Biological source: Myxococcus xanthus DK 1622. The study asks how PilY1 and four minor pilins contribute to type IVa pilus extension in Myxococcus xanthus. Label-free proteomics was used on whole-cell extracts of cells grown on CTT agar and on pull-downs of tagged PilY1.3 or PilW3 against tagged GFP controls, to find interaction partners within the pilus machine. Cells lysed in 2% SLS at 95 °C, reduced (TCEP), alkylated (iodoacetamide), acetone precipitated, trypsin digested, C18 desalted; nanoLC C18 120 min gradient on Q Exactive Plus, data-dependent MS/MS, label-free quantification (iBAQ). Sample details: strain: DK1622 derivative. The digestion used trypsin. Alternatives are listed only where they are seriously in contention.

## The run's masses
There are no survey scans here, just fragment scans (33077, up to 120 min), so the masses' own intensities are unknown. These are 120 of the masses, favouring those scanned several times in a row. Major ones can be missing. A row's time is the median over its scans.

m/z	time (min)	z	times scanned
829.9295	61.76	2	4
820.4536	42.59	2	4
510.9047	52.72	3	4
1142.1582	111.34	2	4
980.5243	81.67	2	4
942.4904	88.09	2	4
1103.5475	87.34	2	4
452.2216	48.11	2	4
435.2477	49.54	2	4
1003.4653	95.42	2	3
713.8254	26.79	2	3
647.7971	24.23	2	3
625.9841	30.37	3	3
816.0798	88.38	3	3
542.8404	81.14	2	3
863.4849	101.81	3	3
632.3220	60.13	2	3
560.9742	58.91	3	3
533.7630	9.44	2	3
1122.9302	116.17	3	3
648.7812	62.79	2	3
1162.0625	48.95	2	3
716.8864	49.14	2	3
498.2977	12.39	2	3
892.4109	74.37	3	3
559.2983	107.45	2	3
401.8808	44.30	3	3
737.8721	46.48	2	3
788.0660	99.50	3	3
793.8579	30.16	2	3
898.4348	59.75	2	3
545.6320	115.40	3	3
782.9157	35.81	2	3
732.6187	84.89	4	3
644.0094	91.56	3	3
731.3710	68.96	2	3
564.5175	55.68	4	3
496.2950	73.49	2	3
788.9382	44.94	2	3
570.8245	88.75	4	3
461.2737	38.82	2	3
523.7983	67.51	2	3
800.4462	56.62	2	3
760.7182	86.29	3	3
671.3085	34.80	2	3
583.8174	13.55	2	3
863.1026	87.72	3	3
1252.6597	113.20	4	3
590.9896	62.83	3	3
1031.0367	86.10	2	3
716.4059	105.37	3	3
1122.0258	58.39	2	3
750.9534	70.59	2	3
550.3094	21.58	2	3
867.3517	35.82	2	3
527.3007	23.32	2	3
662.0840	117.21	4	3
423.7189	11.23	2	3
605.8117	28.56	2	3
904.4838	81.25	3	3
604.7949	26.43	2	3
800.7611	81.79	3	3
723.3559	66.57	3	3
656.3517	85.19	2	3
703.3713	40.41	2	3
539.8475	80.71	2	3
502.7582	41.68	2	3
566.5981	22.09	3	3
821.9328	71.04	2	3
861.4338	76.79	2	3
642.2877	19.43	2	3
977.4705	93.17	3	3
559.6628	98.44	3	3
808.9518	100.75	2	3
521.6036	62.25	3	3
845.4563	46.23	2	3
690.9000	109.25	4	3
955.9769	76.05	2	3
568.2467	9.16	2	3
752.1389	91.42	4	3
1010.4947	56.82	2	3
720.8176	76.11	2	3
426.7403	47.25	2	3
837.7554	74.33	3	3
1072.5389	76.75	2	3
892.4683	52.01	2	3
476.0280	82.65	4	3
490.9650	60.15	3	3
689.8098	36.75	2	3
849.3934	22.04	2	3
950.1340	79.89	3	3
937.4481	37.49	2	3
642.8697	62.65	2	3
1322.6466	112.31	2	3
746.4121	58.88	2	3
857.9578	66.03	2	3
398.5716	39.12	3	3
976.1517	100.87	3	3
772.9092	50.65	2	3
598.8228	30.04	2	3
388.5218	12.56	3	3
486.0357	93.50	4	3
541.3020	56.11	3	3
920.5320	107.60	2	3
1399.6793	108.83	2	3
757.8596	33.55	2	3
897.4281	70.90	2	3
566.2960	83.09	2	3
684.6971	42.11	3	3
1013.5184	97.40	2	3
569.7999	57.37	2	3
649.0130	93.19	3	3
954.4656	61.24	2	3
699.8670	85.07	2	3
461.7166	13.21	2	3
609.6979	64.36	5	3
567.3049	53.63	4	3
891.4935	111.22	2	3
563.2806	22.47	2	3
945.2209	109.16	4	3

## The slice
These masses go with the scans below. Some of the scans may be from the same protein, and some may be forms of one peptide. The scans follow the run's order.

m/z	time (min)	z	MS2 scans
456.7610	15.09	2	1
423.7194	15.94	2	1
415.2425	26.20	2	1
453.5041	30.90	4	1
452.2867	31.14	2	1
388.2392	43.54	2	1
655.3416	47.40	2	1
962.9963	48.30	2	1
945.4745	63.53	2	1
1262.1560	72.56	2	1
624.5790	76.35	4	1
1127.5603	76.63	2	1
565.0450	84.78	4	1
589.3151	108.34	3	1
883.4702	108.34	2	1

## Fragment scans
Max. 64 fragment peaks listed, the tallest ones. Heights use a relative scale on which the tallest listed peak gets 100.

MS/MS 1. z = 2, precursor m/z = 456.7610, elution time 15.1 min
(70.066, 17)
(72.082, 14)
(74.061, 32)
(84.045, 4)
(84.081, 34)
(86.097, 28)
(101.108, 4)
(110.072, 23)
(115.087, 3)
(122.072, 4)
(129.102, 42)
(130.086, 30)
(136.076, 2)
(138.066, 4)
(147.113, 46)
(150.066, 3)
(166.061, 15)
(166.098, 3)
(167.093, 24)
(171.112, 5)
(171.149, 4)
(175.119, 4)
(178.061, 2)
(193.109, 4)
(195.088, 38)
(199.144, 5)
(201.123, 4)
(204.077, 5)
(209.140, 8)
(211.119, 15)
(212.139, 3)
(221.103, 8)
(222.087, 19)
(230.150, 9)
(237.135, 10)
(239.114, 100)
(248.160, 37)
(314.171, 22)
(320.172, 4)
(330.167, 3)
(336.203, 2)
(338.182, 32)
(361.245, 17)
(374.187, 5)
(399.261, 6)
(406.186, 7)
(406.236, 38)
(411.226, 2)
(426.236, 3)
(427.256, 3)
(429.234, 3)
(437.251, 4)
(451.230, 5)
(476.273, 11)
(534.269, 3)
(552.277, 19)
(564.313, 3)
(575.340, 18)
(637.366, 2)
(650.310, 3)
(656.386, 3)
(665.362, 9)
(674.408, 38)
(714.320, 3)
Fragment annotation:
- b2, 239.114
- y1, 147.113
- y1-18, 129.102
- y7^2+, 406.236
- y6, 674.408
- y2, 248.160
- imm(K-17), 84.081
- a1, 74.061
- b3, 338.182
- y1-17, 130.086
- imm(L/I), 86.097
- imm(H), 110.072
- internal VVD, 314.171
- b5, 552.277
- y5, 575.340
- y3, 361.245
- a2, 211.119
- imm(V), 72.082
- y4, 476.273
- internal HV, 237.135
- b6, 665.362
- y2-18, 230.150
- internal HV-28, 209.140
- b2-18, 221.103
- internal HVVD, 451.230
- internal VV, 199.144
- imm(K), 101.108
- b4, 437.251
- b3-18, 320.172
- internal VV-28, 171.149
- internal VDIT, 429.234
- internal DIT, 330.167
- internal VVDI, 427.256
- b5-18, 534.269
- a6, 637.366
- internal HVV, 336.203
First choice: THVVDITK - 0.99
From: Glutathione S-transferase domain protein (MXAN_0864, Q1DDZ8)

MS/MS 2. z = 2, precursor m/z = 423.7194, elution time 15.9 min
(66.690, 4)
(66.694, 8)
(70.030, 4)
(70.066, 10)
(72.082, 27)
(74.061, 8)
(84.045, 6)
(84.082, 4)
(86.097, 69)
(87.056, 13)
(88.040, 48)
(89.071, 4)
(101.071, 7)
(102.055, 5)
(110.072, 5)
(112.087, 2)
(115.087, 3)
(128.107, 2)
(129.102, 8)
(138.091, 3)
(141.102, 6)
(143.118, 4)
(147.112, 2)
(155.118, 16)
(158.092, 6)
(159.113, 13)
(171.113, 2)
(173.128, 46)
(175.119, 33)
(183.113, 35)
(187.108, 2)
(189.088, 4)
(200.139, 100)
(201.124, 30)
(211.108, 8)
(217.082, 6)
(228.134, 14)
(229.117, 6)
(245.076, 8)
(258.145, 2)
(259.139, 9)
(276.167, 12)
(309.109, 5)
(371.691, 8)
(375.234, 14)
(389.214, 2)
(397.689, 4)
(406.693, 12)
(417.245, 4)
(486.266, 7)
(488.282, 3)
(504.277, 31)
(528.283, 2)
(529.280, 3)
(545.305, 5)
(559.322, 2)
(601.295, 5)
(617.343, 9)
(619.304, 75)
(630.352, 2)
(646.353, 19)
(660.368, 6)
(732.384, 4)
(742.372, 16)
Fragment annotation:
- a2, 200.139
- y5, 619.304
- imm(L/I), 86.097
- imm(D), 88.040
- internal VT-28, 173.128
- internal VT-18, 183.113
- y1, 175.119
- y4, 504.277
- internal VT, 201.124
- imm(V), 72.082
- b2, 228.134
- y3, 375.234
- a1, 87.056
- y2, 276.167
- y2-17, 259.139
- internal DE, 245.076
- imm(T), 74.061
- b2-17, 211.108
- y4-18, 486.266
- y1-17, 158.092
- internal DE-28, 217.082
- imm(E-18), 84.045
- internal LD, 229.117
- y5-18, 601.295
- imm(E), 102.055
- y6, 732.384
- imm(R-17), 112.087
First choice: NLDEVTR - 0.99
From: Small ribosomal subunit protein bS6 (rpsF, Q1D291)

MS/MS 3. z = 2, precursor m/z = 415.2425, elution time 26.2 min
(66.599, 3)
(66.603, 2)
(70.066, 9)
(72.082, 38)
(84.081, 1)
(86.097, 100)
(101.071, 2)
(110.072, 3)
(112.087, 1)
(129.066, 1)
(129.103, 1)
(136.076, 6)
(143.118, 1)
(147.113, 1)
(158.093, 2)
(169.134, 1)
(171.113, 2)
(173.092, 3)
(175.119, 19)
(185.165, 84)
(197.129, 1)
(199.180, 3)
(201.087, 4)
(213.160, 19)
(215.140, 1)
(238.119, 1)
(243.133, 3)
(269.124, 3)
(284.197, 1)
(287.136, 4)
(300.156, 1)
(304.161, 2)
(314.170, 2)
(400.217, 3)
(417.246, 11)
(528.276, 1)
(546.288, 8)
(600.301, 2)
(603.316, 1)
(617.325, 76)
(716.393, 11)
Fragment annotation:
- imm(L/I), 86.097
- a2, 185.165
- y5, 617.325
- imm(V), 72.082
- y1, 175.119
- b2, 213.160
- y3, 417.246
- y6, 716.393
- y4, 546.288
- internal AE, 201.087
- y2-17, 287.136
- y3-17, 400.217
- internal EI, 243.133
- internal AE-28, 173.092
- internal VA, 171.113
- y2, 304.161
- y1-17, 158.093
- internal AEI, 314.170
- y5-17, 600.301
- internal VA-28, 143.118
- b3, 284.197
- internal VAE, 300.156
- internal EI-28, 215.140
- imm(R-17), 112.087
- y4-18, 528.276
First choice: LVAEIER - 0.99
From: Small ribosomal subunit protein bS6 (rpsF, Q1D291)

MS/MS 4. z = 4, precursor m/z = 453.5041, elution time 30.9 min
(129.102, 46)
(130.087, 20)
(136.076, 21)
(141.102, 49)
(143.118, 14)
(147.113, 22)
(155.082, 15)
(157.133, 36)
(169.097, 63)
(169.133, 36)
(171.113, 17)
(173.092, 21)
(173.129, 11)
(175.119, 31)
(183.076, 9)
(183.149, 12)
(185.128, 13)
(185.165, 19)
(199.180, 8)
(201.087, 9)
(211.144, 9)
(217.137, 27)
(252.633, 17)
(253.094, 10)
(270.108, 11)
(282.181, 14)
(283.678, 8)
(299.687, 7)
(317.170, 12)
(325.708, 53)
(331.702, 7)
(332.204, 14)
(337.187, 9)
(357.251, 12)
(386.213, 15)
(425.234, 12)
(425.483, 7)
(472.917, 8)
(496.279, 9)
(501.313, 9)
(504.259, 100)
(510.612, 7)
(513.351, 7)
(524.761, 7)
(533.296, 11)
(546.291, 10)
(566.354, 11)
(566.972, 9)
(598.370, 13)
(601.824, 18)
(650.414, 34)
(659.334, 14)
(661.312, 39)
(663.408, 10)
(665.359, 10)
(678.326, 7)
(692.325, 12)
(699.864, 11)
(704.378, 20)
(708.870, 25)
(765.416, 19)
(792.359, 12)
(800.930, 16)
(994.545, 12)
Fragment annotation:
- y5^2+, 325.708
- y1-18, 129.102
- y5, 650.414
- y12^2+, 708.870
- y1, 147.113
- y1-17, 130.087
- y13^2+, 765.416
- y10^2+, 601.824
- y14^2+, 800.930
- b3, 282.181
- y11^2+, 659.334
- a2, 183.149
- y8, 994.545
- y3, 357.251
- y15^4+, 425.234
- y9^2+, 533.296
- y12-18^2+, 699.864
- internal PAIVD, 496.279
- b2, 211.144
- y12^3+, 472.917
- y15^4+ iso1, 425.483
- y13^3+, 510.612
- y4, 513.351
First choice: IPAIVDHATQDHRPLK - 0.99
From: Glutathione S-transferase domain protein (MXAN_0864, Q1DDZ8)

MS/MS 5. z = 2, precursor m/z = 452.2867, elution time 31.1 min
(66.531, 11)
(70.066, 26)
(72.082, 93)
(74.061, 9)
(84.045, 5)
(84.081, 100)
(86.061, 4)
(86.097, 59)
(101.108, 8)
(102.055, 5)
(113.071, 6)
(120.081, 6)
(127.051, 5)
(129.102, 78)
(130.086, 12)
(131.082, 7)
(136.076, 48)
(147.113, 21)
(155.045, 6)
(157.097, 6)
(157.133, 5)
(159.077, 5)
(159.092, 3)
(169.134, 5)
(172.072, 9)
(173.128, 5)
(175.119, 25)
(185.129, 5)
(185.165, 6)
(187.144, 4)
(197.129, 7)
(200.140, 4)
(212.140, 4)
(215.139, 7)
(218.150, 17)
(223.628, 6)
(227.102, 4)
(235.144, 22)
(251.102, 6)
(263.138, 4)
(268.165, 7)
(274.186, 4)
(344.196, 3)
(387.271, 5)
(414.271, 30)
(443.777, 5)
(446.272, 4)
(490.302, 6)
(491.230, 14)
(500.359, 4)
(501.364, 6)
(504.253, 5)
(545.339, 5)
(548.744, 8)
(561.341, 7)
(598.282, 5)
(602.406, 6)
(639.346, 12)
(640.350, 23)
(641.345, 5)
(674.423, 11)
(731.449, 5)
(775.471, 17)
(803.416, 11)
Fragment annotation:
- imm(K-17), 84.081
- imm(V), 72.082
- y1-18, 129.102
- imm(L/I), 86.097
- y4, 414.271
- imm(P), 70.066
- y1, 147.113
- y7, 775.471
- y2, 218.150
- y1-17, 130.086
- y6, 674.423
- imm(T), 74.061
- a1, 101.108
- y5, 561.341
- internal PVA, 268.165
- imm(F), 120.081
- b4, 490.302
- precursor-17^2+, 443.777
- b2-18, 212.140
- y2-18, 200.140
- internal FPV, 344.196
First choice: KTLFPVAK - 0.99
From: Small ribosomal subunit protein bS6 (rpsF, Q1D291)

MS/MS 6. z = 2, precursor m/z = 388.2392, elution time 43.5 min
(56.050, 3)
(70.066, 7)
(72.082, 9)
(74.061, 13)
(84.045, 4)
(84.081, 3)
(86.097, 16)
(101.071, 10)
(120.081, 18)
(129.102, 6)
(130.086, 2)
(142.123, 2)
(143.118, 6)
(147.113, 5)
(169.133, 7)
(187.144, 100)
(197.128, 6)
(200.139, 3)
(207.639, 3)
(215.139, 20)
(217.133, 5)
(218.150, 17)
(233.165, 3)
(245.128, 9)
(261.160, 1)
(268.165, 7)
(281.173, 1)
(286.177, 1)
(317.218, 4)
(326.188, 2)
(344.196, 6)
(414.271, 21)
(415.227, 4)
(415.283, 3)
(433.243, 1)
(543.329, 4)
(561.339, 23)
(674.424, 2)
Compared with scan 5, the neutral mass is about 128.10 Da lighter. The peaks in common include that scan's y1, y2, y4, y5 and y6.
Fragment annotation:
- a2, 187.144
- y5, 561.339
- y4, 414.271
- b2, 215.139
- imm(F), 120.081
- y2, 218.150
- imm(L/I), 86.097
- a1, 74.061
- imm(V), 72.082
- internal FP, 245.128
- imm(P), 70.066
- internal PVA, 268.165
- b2-18, 197.128
- y1-18, 129.102
- b3-18, 344.196
- y1, 147.113
- internal FP-28, 217.133
- y3, 317.218
- y2-18, 200.139
- imm(K-17), 84.081
- internal LF-28, 233.165
- y4^2+, 207.639
- y1-17, 130.086
- y6, 674.424
- internal LF, 261.160
- y5^2+, 281.173
First choice: TLFPVAK - 0.99
From: Small ribosomal subunit protein bS6 (rpsF, Q1D291)

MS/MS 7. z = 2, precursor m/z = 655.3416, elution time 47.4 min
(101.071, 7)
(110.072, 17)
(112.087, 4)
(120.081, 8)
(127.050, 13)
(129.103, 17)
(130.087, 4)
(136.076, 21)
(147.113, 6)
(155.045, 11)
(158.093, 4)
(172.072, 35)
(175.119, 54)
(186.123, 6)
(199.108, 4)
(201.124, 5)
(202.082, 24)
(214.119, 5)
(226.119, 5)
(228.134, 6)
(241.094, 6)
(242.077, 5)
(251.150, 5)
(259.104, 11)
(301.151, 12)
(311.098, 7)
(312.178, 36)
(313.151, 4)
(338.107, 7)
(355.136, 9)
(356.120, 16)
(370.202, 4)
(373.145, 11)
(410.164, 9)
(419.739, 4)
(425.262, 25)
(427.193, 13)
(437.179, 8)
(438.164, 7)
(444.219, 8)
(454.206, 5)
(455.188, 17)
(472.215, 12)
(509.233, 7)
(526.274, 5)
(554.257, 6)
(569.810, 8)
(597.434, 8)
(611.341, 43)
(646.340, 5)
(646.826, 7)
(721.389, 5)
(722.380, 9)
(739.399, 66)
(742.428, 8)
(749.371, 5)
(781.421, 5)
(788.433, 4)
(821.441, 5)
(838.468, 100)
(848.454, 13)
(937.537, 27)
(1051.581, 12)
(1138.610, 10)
Fragment annotation:
- y6, 838.468
- y5, 739.399
- y1, 175.119
- y4, 611.341
- y2, 312.178
- b2, 172.072
- y7, 937.537
- y3, 425.262
- internal NS, 202.082
- imm(H), 110.072
- b5-17, 455.188
- b4-17, 356.120
- b5, 472.215
- y8, 1051.581
- internal SNV, 301.151
- b3, 259.104
- b2-17, 155.045
- b4, 373.145
- y9, 1138.610
- y5-17, 722.380
- b4-18, 355.136
- y9^2+, 569.810
- a5, 444.219
- imm(Q), 101.071
- precursor-17^2+, 646.826
- b3-18, 241.094
- internal NV-28, 186.123
- internal VQ, 228.134
- b6-17, 554.257
- internal NV, 214.119
- y6-17, 821.441
- precursor-18^2+, 646.340
- b3-17, 242.077
- internal LH, 251.150
- b5-18, 454.206
- y1-17, 158.093
- y6^2+, 419.739
- y5^2+, 370.202
- imm(R-17), 112.087
First choice: GNSNVVQWLHR - 0.99
From: Glutathione S-transferase domain protein (MXAN_0864, Q1DDZ8)

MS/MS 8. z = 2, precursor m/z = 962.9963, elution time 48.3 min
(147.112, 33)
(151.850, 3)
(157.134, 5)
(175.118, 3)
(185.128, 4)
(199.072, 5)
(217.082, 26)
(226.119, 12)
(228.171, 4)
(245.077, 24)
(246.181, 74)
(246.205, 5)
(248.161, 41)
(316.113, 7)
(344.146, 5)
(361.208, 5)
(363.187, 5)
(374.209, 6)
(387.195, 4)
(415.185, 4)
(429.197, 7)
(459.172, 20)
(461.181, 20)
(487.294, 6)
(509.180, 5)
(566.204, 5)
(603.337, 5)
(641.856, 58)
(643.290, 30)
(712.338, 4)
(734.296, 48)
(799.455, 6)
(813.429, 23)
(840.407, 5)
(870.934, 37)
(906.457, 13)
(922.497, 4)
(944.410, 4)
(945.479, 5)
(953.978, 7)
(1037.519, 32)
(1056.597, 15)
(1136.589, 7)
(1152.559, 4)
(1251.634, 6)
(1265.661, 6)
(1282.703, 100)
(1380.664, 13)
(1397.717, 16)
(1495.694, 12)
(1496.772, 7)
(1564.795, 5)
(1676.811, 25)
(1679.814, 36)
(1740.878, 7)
Fragment annotation:
- y11, 1282.703
- y2, 246.181
- y11^2+, 641.856
- y15^2+, 870.934
- b15, 1679.814
- y1, 147.112
- b6, 643.290
- internal DE-28, 217.082
- internal DE, 245.077
- y14^2+, 813.429
- internal DEVD, 459.172
- y12, 1397.717
- y9, 1056.597
- y16^2+, 906.457
- y13, 1496.772
- precursor-18^2+, 953.978
- y15, 1740.878
- b4, 429.197
- internal ADE, 316.113
- y11-17, 1265.661
- y7, 799.455
- b14, 1564.795
- internal DEV, 344.146
- y3, 361.208
- b15^2+, 840.407
- y5, 603.337
- a2, 157.134
- b2, 185.128
- internal ADEV, 415.185
- internal ETR, 387.195
- y2-18, 228.171
First choice: LADEVDPETRPVLEDVK - 0.99
From: Small ribosomal subunit protein bS6 (rpsF, Q1D291)

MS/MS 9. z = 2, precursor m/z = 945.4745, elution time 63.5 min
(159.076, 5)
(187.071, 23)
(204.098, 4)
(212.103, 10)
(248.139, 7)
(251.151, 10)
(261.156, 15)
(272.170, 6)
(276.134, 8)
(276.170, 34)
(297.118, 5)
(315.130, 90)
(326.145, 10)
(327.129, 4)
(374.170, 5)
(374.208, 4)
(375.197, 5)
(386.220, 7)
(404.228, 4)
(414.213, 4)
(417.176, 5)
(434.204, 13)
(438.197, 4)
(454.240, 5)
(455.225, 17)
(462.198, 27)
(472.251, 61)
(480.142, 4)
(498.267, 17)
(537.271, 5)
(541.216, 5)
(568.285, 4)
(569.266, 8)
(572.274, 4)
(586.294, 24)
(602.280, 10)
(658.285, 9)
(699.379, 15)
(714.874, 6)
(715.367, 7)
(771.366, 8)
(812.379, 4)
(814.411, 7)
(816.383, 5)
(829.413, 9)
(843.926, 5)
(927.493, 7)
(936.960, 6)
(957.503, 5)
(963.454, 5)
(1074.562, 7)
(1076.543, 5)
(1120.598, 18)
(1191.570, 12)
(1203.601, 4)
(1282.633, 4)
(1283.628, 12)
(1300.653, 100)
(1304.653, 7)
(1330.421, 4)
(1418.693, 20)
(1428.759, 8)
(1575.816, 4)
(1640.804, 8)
Fragment annotation:
- y11, 1300.653
- b3, 315.130
- y4, 472.251
- internal FK, 276.170
- b4, 462.198
- y5, 586.294
- b2, 187.071
- b12, 1418.693
- y4-17, 455.225
- y6, 699.379
- y2, 261.156
- a4, 434.204
- b10, 1191.570
- y11-17, 1283.628
- internal PEFLD, 602.280
- internal NPN, 326.145
- internal NP, 212.103
- y5-17, 569.266
- internal QF, 276.134
- y12, 1428.759
- y9, 1074.562
- internal QF-28, 248.139
- internal PEFLDI, 715.367
- b11, 1304.653
- y8, 927.493
- y7, 814.411
- precursor-17^2+, 936.960
- y12^2+, 714.874
- b8, 963.454
- a2, 159.076
- y3, 375.197
- y14-17^2+, 843.926
- y4-18, 454.240
- b3-18, 297.118
- b7, 816.383
- b9, 1076.543
- internal PEF, 374.170
- internal QFK, 404.228
- y13, 1575.816
- y11-18, 1282.633
- y10, 1203.601
First choice: GEQFKPEFLDINPNNK - 0.99
From: Glutathione S-transferase domain protein (MXAN_0864, Q1DDZ8)
Probable second peptide in the scan: IHYEDIPTPVLDPEPR [z=2] - b2 251.151, y2 272.170, b3 414.213, y4 498.267, b5 658.285, b6 771.366, y10 1120.598

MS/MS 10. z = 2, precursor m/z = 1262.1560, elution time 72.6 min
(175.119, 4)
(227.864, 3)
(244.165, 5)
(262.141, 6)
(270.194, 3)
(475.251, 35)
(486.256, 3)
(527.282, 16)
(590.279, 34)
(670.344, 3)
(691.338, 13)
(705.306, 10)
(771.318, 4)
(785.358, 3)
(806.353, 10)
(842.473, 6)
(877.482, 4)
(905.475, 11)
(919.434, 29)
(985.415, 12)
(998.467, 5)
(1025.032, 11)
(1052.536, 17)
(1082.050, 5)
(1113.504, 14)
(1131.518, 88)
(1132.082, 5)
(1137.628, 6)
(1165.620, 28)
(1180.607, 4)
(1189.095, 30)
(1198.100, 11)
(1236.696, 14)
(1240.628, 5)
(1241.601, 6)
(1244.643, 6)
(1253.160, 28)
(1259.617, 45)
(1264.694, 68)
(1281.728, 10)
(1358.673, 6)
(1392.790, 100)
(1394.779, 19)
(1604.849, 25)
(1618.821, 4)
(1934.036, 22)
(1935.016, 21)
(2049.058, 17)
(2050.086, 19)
Fragment annotation:
- b11, 1392.790
- y10, 1131.518
- b10, 1264.694
- y11, 1259.617
- y4, 475.251
- y5, 590.279
- b20^2+, 1189.095
- y8, 919.434
- b9, 1165.620
- precursor-18^2+, 1253.160
- b13, 1604.849
- b16, 1934.036
- b8, 1052.536
- b17, 2049.058
- a10, 1236.696
- y10-18, 1113.504
- b5, 691.338
- b17^2+, 1025.032
- b7, 905.475
- y6, 705.306
- y7, 806.353
- a9, 1137.628
- y2, 262.141
- y11-18, 1241.601
- y12, 1358.673
- b18^2+, 1082.050
- y14, 1618.821
- a7, 877.482
- b20-17^2+, 1180.607
- b2, 270.194
First choice: LREYETIFLVKPDLTDDNVDK - 0.99
From: Small ribosomal subunit protein bS6 (rpsF, Q1D291)

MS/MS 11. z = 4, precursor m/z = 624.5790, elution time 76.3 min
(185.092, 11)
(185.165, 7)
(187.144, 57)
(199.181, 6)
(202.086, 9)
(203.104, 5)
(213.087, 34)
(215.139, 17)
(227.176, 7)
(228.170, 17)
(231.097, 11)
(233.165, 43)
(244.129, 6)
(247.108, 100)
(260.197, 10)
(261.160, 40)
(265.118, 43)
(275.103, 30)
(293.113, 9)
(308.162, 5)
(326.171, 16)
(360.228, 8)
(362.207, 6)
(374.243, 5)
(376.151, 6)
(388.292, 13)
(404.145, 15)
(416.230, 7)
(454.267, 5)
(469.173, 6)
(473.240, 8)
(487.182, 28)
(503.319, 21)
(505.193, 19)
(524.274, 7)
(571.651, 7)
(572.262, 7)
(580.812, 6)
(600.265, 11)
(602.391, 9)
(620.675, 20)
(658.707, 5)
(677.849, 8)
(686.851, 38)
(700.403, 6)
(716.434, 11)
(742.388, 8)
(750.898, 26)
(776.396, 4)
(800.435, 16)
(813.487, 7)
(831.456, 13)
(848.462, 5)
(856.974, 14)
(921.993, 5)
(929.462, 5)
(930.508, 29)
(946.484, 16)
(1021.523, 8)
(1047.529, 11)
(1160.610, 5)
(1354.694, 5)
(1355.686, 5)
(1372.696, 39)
Fragment annotation:
- internal TI-28, 187.144
- a2, 265.118
- internal IF-28, 233.165
- internal IF, 261.160
- y12, 1372.696
- y12^2+, 686.851
- internal PD, 213.087
- b2-18, 275.103
- y16^2+, 930.508
- y13^2+, 750.898
- y4, 503.319
- y16^3+, 620.675
- b4-18, 505.193
- internal VK, 228.170
- internal TI, 215.139
- y14^2+, 800.435
- y8, 946.484
- internal PDL, 326.171
- b3-18, 404.145
- y15^2+, 856.974
- y7, 831.456
- y3, 388.292
- internal PD-28, 185.092
- y6, 716.434
- internal ET, 231.097
- y9, 1047.529
- y2, 260.197
- b2, 293.113
- y5, 602.391
- y12-18^2+, 677.849
- y13-17^2+, 742.388
- internal FLV, 360.228
- y7^2+, 416.230
- y9^2+, 524.274
- y15^3+, 571.651
- y10^2+, 580.812
- internal DK, 244.129
- internal TIF, 362.207
- y10, 1160.610
- internal ET-28, 203.104
- internal KPDL, 454.267
- y8-17, 929.462
- y12-18 iso1, 1355.686
- y15-17^2+, 848.462
- y12-18, 1354.694
- y16-17^2+, 921.993
- internal IFL, 374.243
First choice: EYETIFLVKPDLTDDNVDKLK - 0.99
From: Small ribosomal subunit protein bS6 (rpsF, Q1D291)

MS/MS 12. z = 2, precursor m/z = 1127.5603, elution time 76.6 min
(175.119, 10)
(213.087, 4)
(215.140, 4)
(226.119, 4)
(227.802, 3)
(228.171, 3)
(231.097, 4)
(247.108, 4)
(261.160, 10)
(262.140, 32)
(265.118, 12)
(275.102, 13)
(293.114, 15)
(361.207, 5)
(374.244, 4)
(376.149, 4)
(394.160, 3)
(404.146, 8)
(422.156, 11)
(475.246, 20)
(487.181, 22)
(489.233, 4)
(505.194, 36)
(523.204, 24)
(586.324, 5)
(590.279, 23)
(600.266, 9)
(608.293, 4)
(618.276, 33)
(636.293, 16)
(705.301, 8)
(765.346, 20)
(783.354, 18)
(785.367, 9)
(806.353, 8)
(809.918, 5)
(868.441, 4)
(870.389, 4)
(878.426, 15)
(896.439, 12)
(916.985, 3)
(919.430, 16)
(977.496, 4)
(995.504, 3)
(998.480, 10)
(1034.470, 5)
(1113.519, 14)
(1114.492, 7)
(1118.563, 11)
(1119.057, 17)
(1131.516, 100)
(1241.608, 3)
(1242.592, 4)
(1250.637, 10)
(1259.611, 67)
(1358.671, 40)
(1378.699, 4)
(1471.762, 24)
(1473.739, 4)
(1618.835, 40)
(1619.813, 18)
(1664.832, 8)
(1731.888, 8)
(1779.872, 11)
Against scan 11, this peptide measures about 241.18 Da lighter. Shared peaks include scan 11's b2. Shifted by that mass: that scan's y4 to 262.140 (y2 here), y5 to 361.207 (y3 here), y6 to 475.246 (y4 here), y7 to 590.279 (y5 here), y8 to 705.301 (y6 here).
Fragment annotation:
- y10, 1131.516
- y11, 1259.611
- y14, 1618.835
- y12, 1358.671
- b4-18, 505.194
- b5-18, 618.276
- y2, 262.140
- b4, 523.204
- y13, 1471.762
- y5, 590.279
- b6-18, 765.346
- y4, 475.246
- b6, 783.354
- precursor-17^2+, 1119.057
- y8, 919.430
- b5, 636.293
- b2, 293.114
- b7-18, 878.426
- y10-18, 1113.519
- b2-18, 275.102
- b7, 896.439
- a2, 265.118
- b15, 1779.872
- precursor-18^2+, 1118.563
- b3, 422.156
- internal IF, 261.160
- y6, 705.301
- b14, 1664.832
- b3-18, 404.146
- y7, 806.353
- y10-17, 1114.492
- y3, 361.207
- y9, 1034.470
- y14^2+, 809.918
- a5, 608.293
- y11-17, 1242.592
- internal ET, 231.097
- internal IFL, 374.244
- a7, 868.441
- internal PD, 213.087
- b8-18, 977.496
- internal TI, 215.140
- b8, 995.504
- internal VK, 228.171
- a3, 394.160
- y16^2+, 916.985
- y11-18, 1241.608
First choice: EYETIFLVKPDLTDDNVDK - 0.99
From: Small ribosomal subunit protein bS6 (rpsF, Q1D291)

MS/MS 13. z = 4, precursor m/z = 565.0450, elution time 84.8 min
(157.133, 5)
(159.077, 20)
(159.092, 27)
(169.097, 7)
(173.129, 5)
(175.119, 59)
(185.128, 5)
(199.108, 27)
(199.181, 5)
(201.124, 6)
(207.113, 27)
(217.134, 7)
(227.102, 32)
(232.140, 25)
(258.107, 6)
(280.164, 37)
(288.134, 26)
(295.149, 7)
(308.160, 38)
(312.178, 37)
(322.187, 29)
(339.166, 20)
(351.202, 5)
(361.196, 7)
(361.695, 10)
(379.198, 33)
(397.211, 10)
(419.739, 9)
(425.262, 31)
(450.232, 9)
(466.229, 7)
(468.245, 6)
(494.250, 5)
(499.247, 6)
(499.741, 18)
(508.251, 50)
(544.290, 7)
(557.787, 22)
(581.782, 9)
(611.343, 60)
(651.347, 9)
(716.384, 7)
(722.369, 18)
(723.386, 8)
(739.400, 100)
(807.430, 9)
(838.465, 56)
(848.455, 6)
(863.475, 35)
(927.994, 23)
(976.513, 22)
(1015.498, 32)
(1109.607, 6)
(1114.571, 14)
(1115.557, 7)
Compared with scan 7, this peptide measures about 947.48 Da heavier. Shared peaks include scan 7's y1, y2, y3, y4, y5, y6 and y6^2+.
Fragment annotation:
- y5, 739.400
- y4, 611.343
- y1, 175.119
- y6, 838.465
- y6^3+, 280.164
- y2, 312.178
- y14^2+, 863.475
- internal PE, 227.102
- y3, 425.262
- imm(W), 159.092
- internal PE-28, 199.108
- b3-18, 288.134
- y15^2+, 927.994
- y16^2+, 976.513
- b2, 159.077
- y5-17, 722.369
- y5-17^2+, 361.695
- y16^3+, 651.347
- y6^2+, 419.739
- y2-17, 295.149
- y8^3+, 351.202
- b9-18^2+, 494.250
First choice: ASFPELFRGNSNVVQWLHR - 0.99
From: Glutathione S-transferase domain protein (MXAN_0864, Q1DDZ8)

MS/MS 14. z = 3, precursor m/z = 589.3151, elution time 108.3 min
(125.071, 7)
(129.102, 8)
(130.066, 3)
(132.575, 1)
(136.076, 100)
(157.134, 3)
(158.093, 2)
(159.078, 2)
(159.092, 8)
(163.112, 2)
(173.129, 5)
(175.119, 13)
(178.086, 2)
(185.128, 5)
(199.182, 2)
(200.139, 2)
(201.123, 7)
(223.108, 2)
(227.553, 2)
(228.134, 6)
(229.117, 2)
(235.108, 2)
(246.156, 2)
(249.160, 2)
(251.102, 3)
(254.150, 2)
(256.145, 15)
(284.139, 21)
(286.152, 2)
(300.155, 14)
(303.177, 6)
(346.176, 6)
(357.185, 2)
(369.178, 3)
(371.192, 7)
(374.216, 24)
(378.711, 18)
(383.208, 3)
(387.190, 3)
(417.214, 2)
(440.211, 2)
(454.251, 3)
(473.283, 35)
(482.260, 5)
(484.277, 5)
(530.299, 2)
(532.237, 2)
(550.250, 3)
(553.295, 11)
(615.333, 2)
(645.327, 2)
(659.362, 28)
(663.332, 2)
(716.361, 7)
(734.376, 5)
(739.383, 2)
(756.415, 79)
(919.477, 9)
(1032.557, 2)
Fragment annotation:
- imm(Y), 136.076
- y7, 756.415
- y5, 473.283
- y6, 659.362
- y4, 374.216
- internal PW, 284.139
- y7^2+, 378.711
- internal PW-28, 256.145
- internal IAD, 300.155
- y1, 175.119
- y8, 919.477
- imm(W), 159.092
- internal ADIA, 371.192
- b7-18, 716.361
- internal SI, 201.123
- y3, 303.177
- b3-18, 346.176
- internal VAG, 228.134
- internal IA, 185.128
- b7, 734.376
- internal SI-28, 173.129
- b2, 251.102
- internal PWV, 383.208
- internal SIAD, 387.190
- b5, 550.250
- internal IA-28, 157.134
- a2, 223.108
- y9, 1032.557
- b5-18, 532.237
- y3-17, 286.152
- b6-18, 645.327
- y4-17, 357.185
- b6, 663.332
- internal DI, 229.117
- y2, 246.156
- y1-17, 158.093
- y7-17, 739.383
- b4-18, 417.214
First choice: YSIADIALYPWVAGAR - 0.99
From: Glutathione S-transferase domain protein (MXAN_0864, Q1DDZ8)

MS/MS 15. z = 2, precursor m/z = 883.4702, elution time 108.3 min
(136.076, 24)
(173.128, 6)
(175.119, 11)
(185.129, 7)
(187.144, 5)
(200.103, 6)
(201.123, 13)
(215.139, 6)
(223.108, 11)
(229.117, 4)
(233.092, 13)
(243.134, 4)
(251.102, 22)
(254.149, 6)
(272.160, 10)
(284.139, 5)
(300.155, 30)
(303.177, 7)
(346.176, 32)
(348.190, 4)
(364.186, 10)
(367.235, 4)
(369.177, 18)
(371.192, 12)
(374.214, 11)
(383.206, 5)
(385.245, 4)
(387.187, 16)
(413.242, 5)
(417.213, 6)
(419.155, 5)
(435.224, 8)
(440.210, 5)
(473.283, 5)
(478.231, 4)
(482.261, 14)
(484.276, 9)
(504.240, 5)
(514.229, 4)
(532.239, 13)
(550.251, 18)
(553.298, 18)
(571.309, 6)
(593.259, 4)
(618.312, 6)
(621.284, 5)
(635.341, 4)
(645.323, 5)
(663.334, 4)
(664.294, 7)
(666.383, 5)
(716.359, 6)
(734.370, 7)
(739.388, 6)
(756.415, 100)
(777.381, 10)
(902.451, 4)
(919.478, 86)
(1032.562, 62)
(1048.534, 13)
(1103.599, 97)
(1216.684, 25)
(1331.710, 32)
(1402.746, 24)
Same neutral mass as scan 14, at another charge and at about the same time. Shared peaks include that scan's b7, y1, y3, y4, y5, y7, y8 and y9.
Fragment annotation:
- y7, 756.415
- y10, 1103.599
- y8, 919.478
- y9, 1032.562
- b3-18, 346.176
- y12, 1331.710
- internal IAD, 300.155
- y11, 1216.684
- imm(Y), 136.076
- y13, 1402.746
- b2, 251.102
- b5, 550.251
- internal SIAD, 387.187
- internal SI, 201.123
- b5-18, 532.239
- b2-18, 233.092
- internal ADIA, 371.192
- y1, 175.119
- a2, 223.108
- y4, 374.214
- internal SIA, 272.160
- b3, 364.186
- b4, 435.224
- y3, 303.177
- internal IA, 185.129
- b7, 734.370
- y7-17, 739.388
- b4-18, 417.213
- internal SI-28, 173.128
- internal SIA-18, 254.149
- b7-18, 716.359
- internal AGA, 200.103
- internal PW, 284.139
- b6-18, 645.323
- internal PWV, 383.206
- internal IADI, 413.242
- y5, 473.283
- y8-17, 902.451
- internal DI, 229.117
- internal ALY, 348.190
- a6, 635.341
- b6, 663.334
First choice: YSIADIALYPWVAGAR - 0.99
From: Glutathione S-transferase domain protein (MXAN_0864, Q1DDZ8)

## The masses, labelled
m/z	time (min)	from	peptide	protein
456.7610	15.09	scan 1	THVVDITK	Glutathione S-transferase domain protein (Q1DDZ8)
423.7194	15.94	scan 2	NLDEVTR	rpsF
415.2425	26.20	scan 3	LVAEIER	rpsF
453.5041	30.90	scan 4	IPAIVDHATQDHRPLK	Glutathione S-transferase domain protein (Q1DDZ8)
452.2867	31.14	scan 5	KTLFPVAK	rpsF
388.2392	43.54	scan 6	TLFPVAK	rpsF
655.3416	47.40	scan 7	GNSNVVQWLHR	Glutathione S-transferase domain protein (Q1DDZ8)
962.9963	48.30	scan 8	LADEVDPETRPVLEDVK	rpsF
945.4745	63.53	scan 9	GEQFKPEFLDINPNNK	Glutathione S-transferase domain protein (Q1DDZ8)
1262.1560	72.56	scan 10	LREYETIFLVKPDLTDDNVDK	rpsF
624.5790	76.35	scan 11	EYETIFLVKPDLTDDNVDKLK	rpsF
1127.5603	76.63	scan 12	EYETIFLVKPDLTDDNVDK	rpsF
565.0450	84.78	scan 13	ASFPELFRGNSNVVQWLHR	Glutathione S-transferase domain protein (Q1DDZ8)
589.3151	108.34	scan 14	YSIADIALYPWVAGAR	Glutathione S-transferase domain protein (Q1DDZ8)
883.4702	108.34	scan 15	YSIADIALYPWVAGAR	Glutathione S-transferase domain protein (Q1DDZ8)

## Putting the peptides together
- Scans 1, 4, 7, 9, 13, 14 and 15: 6 peptides of Glutathione S-transferase domain protein (MXAN_0864, Q1DDZ8). These scans cover residues 28-67 and 157-191 of its 208 residues.
- Scans 2, 3, 5, 6, 8, 10, 11 and 12: 8 peptides of Small ribosomal subunit protein bS6 (rpsF, Q1D291). These scans cover residues 10-32, 56-63, 80-86, 90-96 and 102-118 of its 158 residues.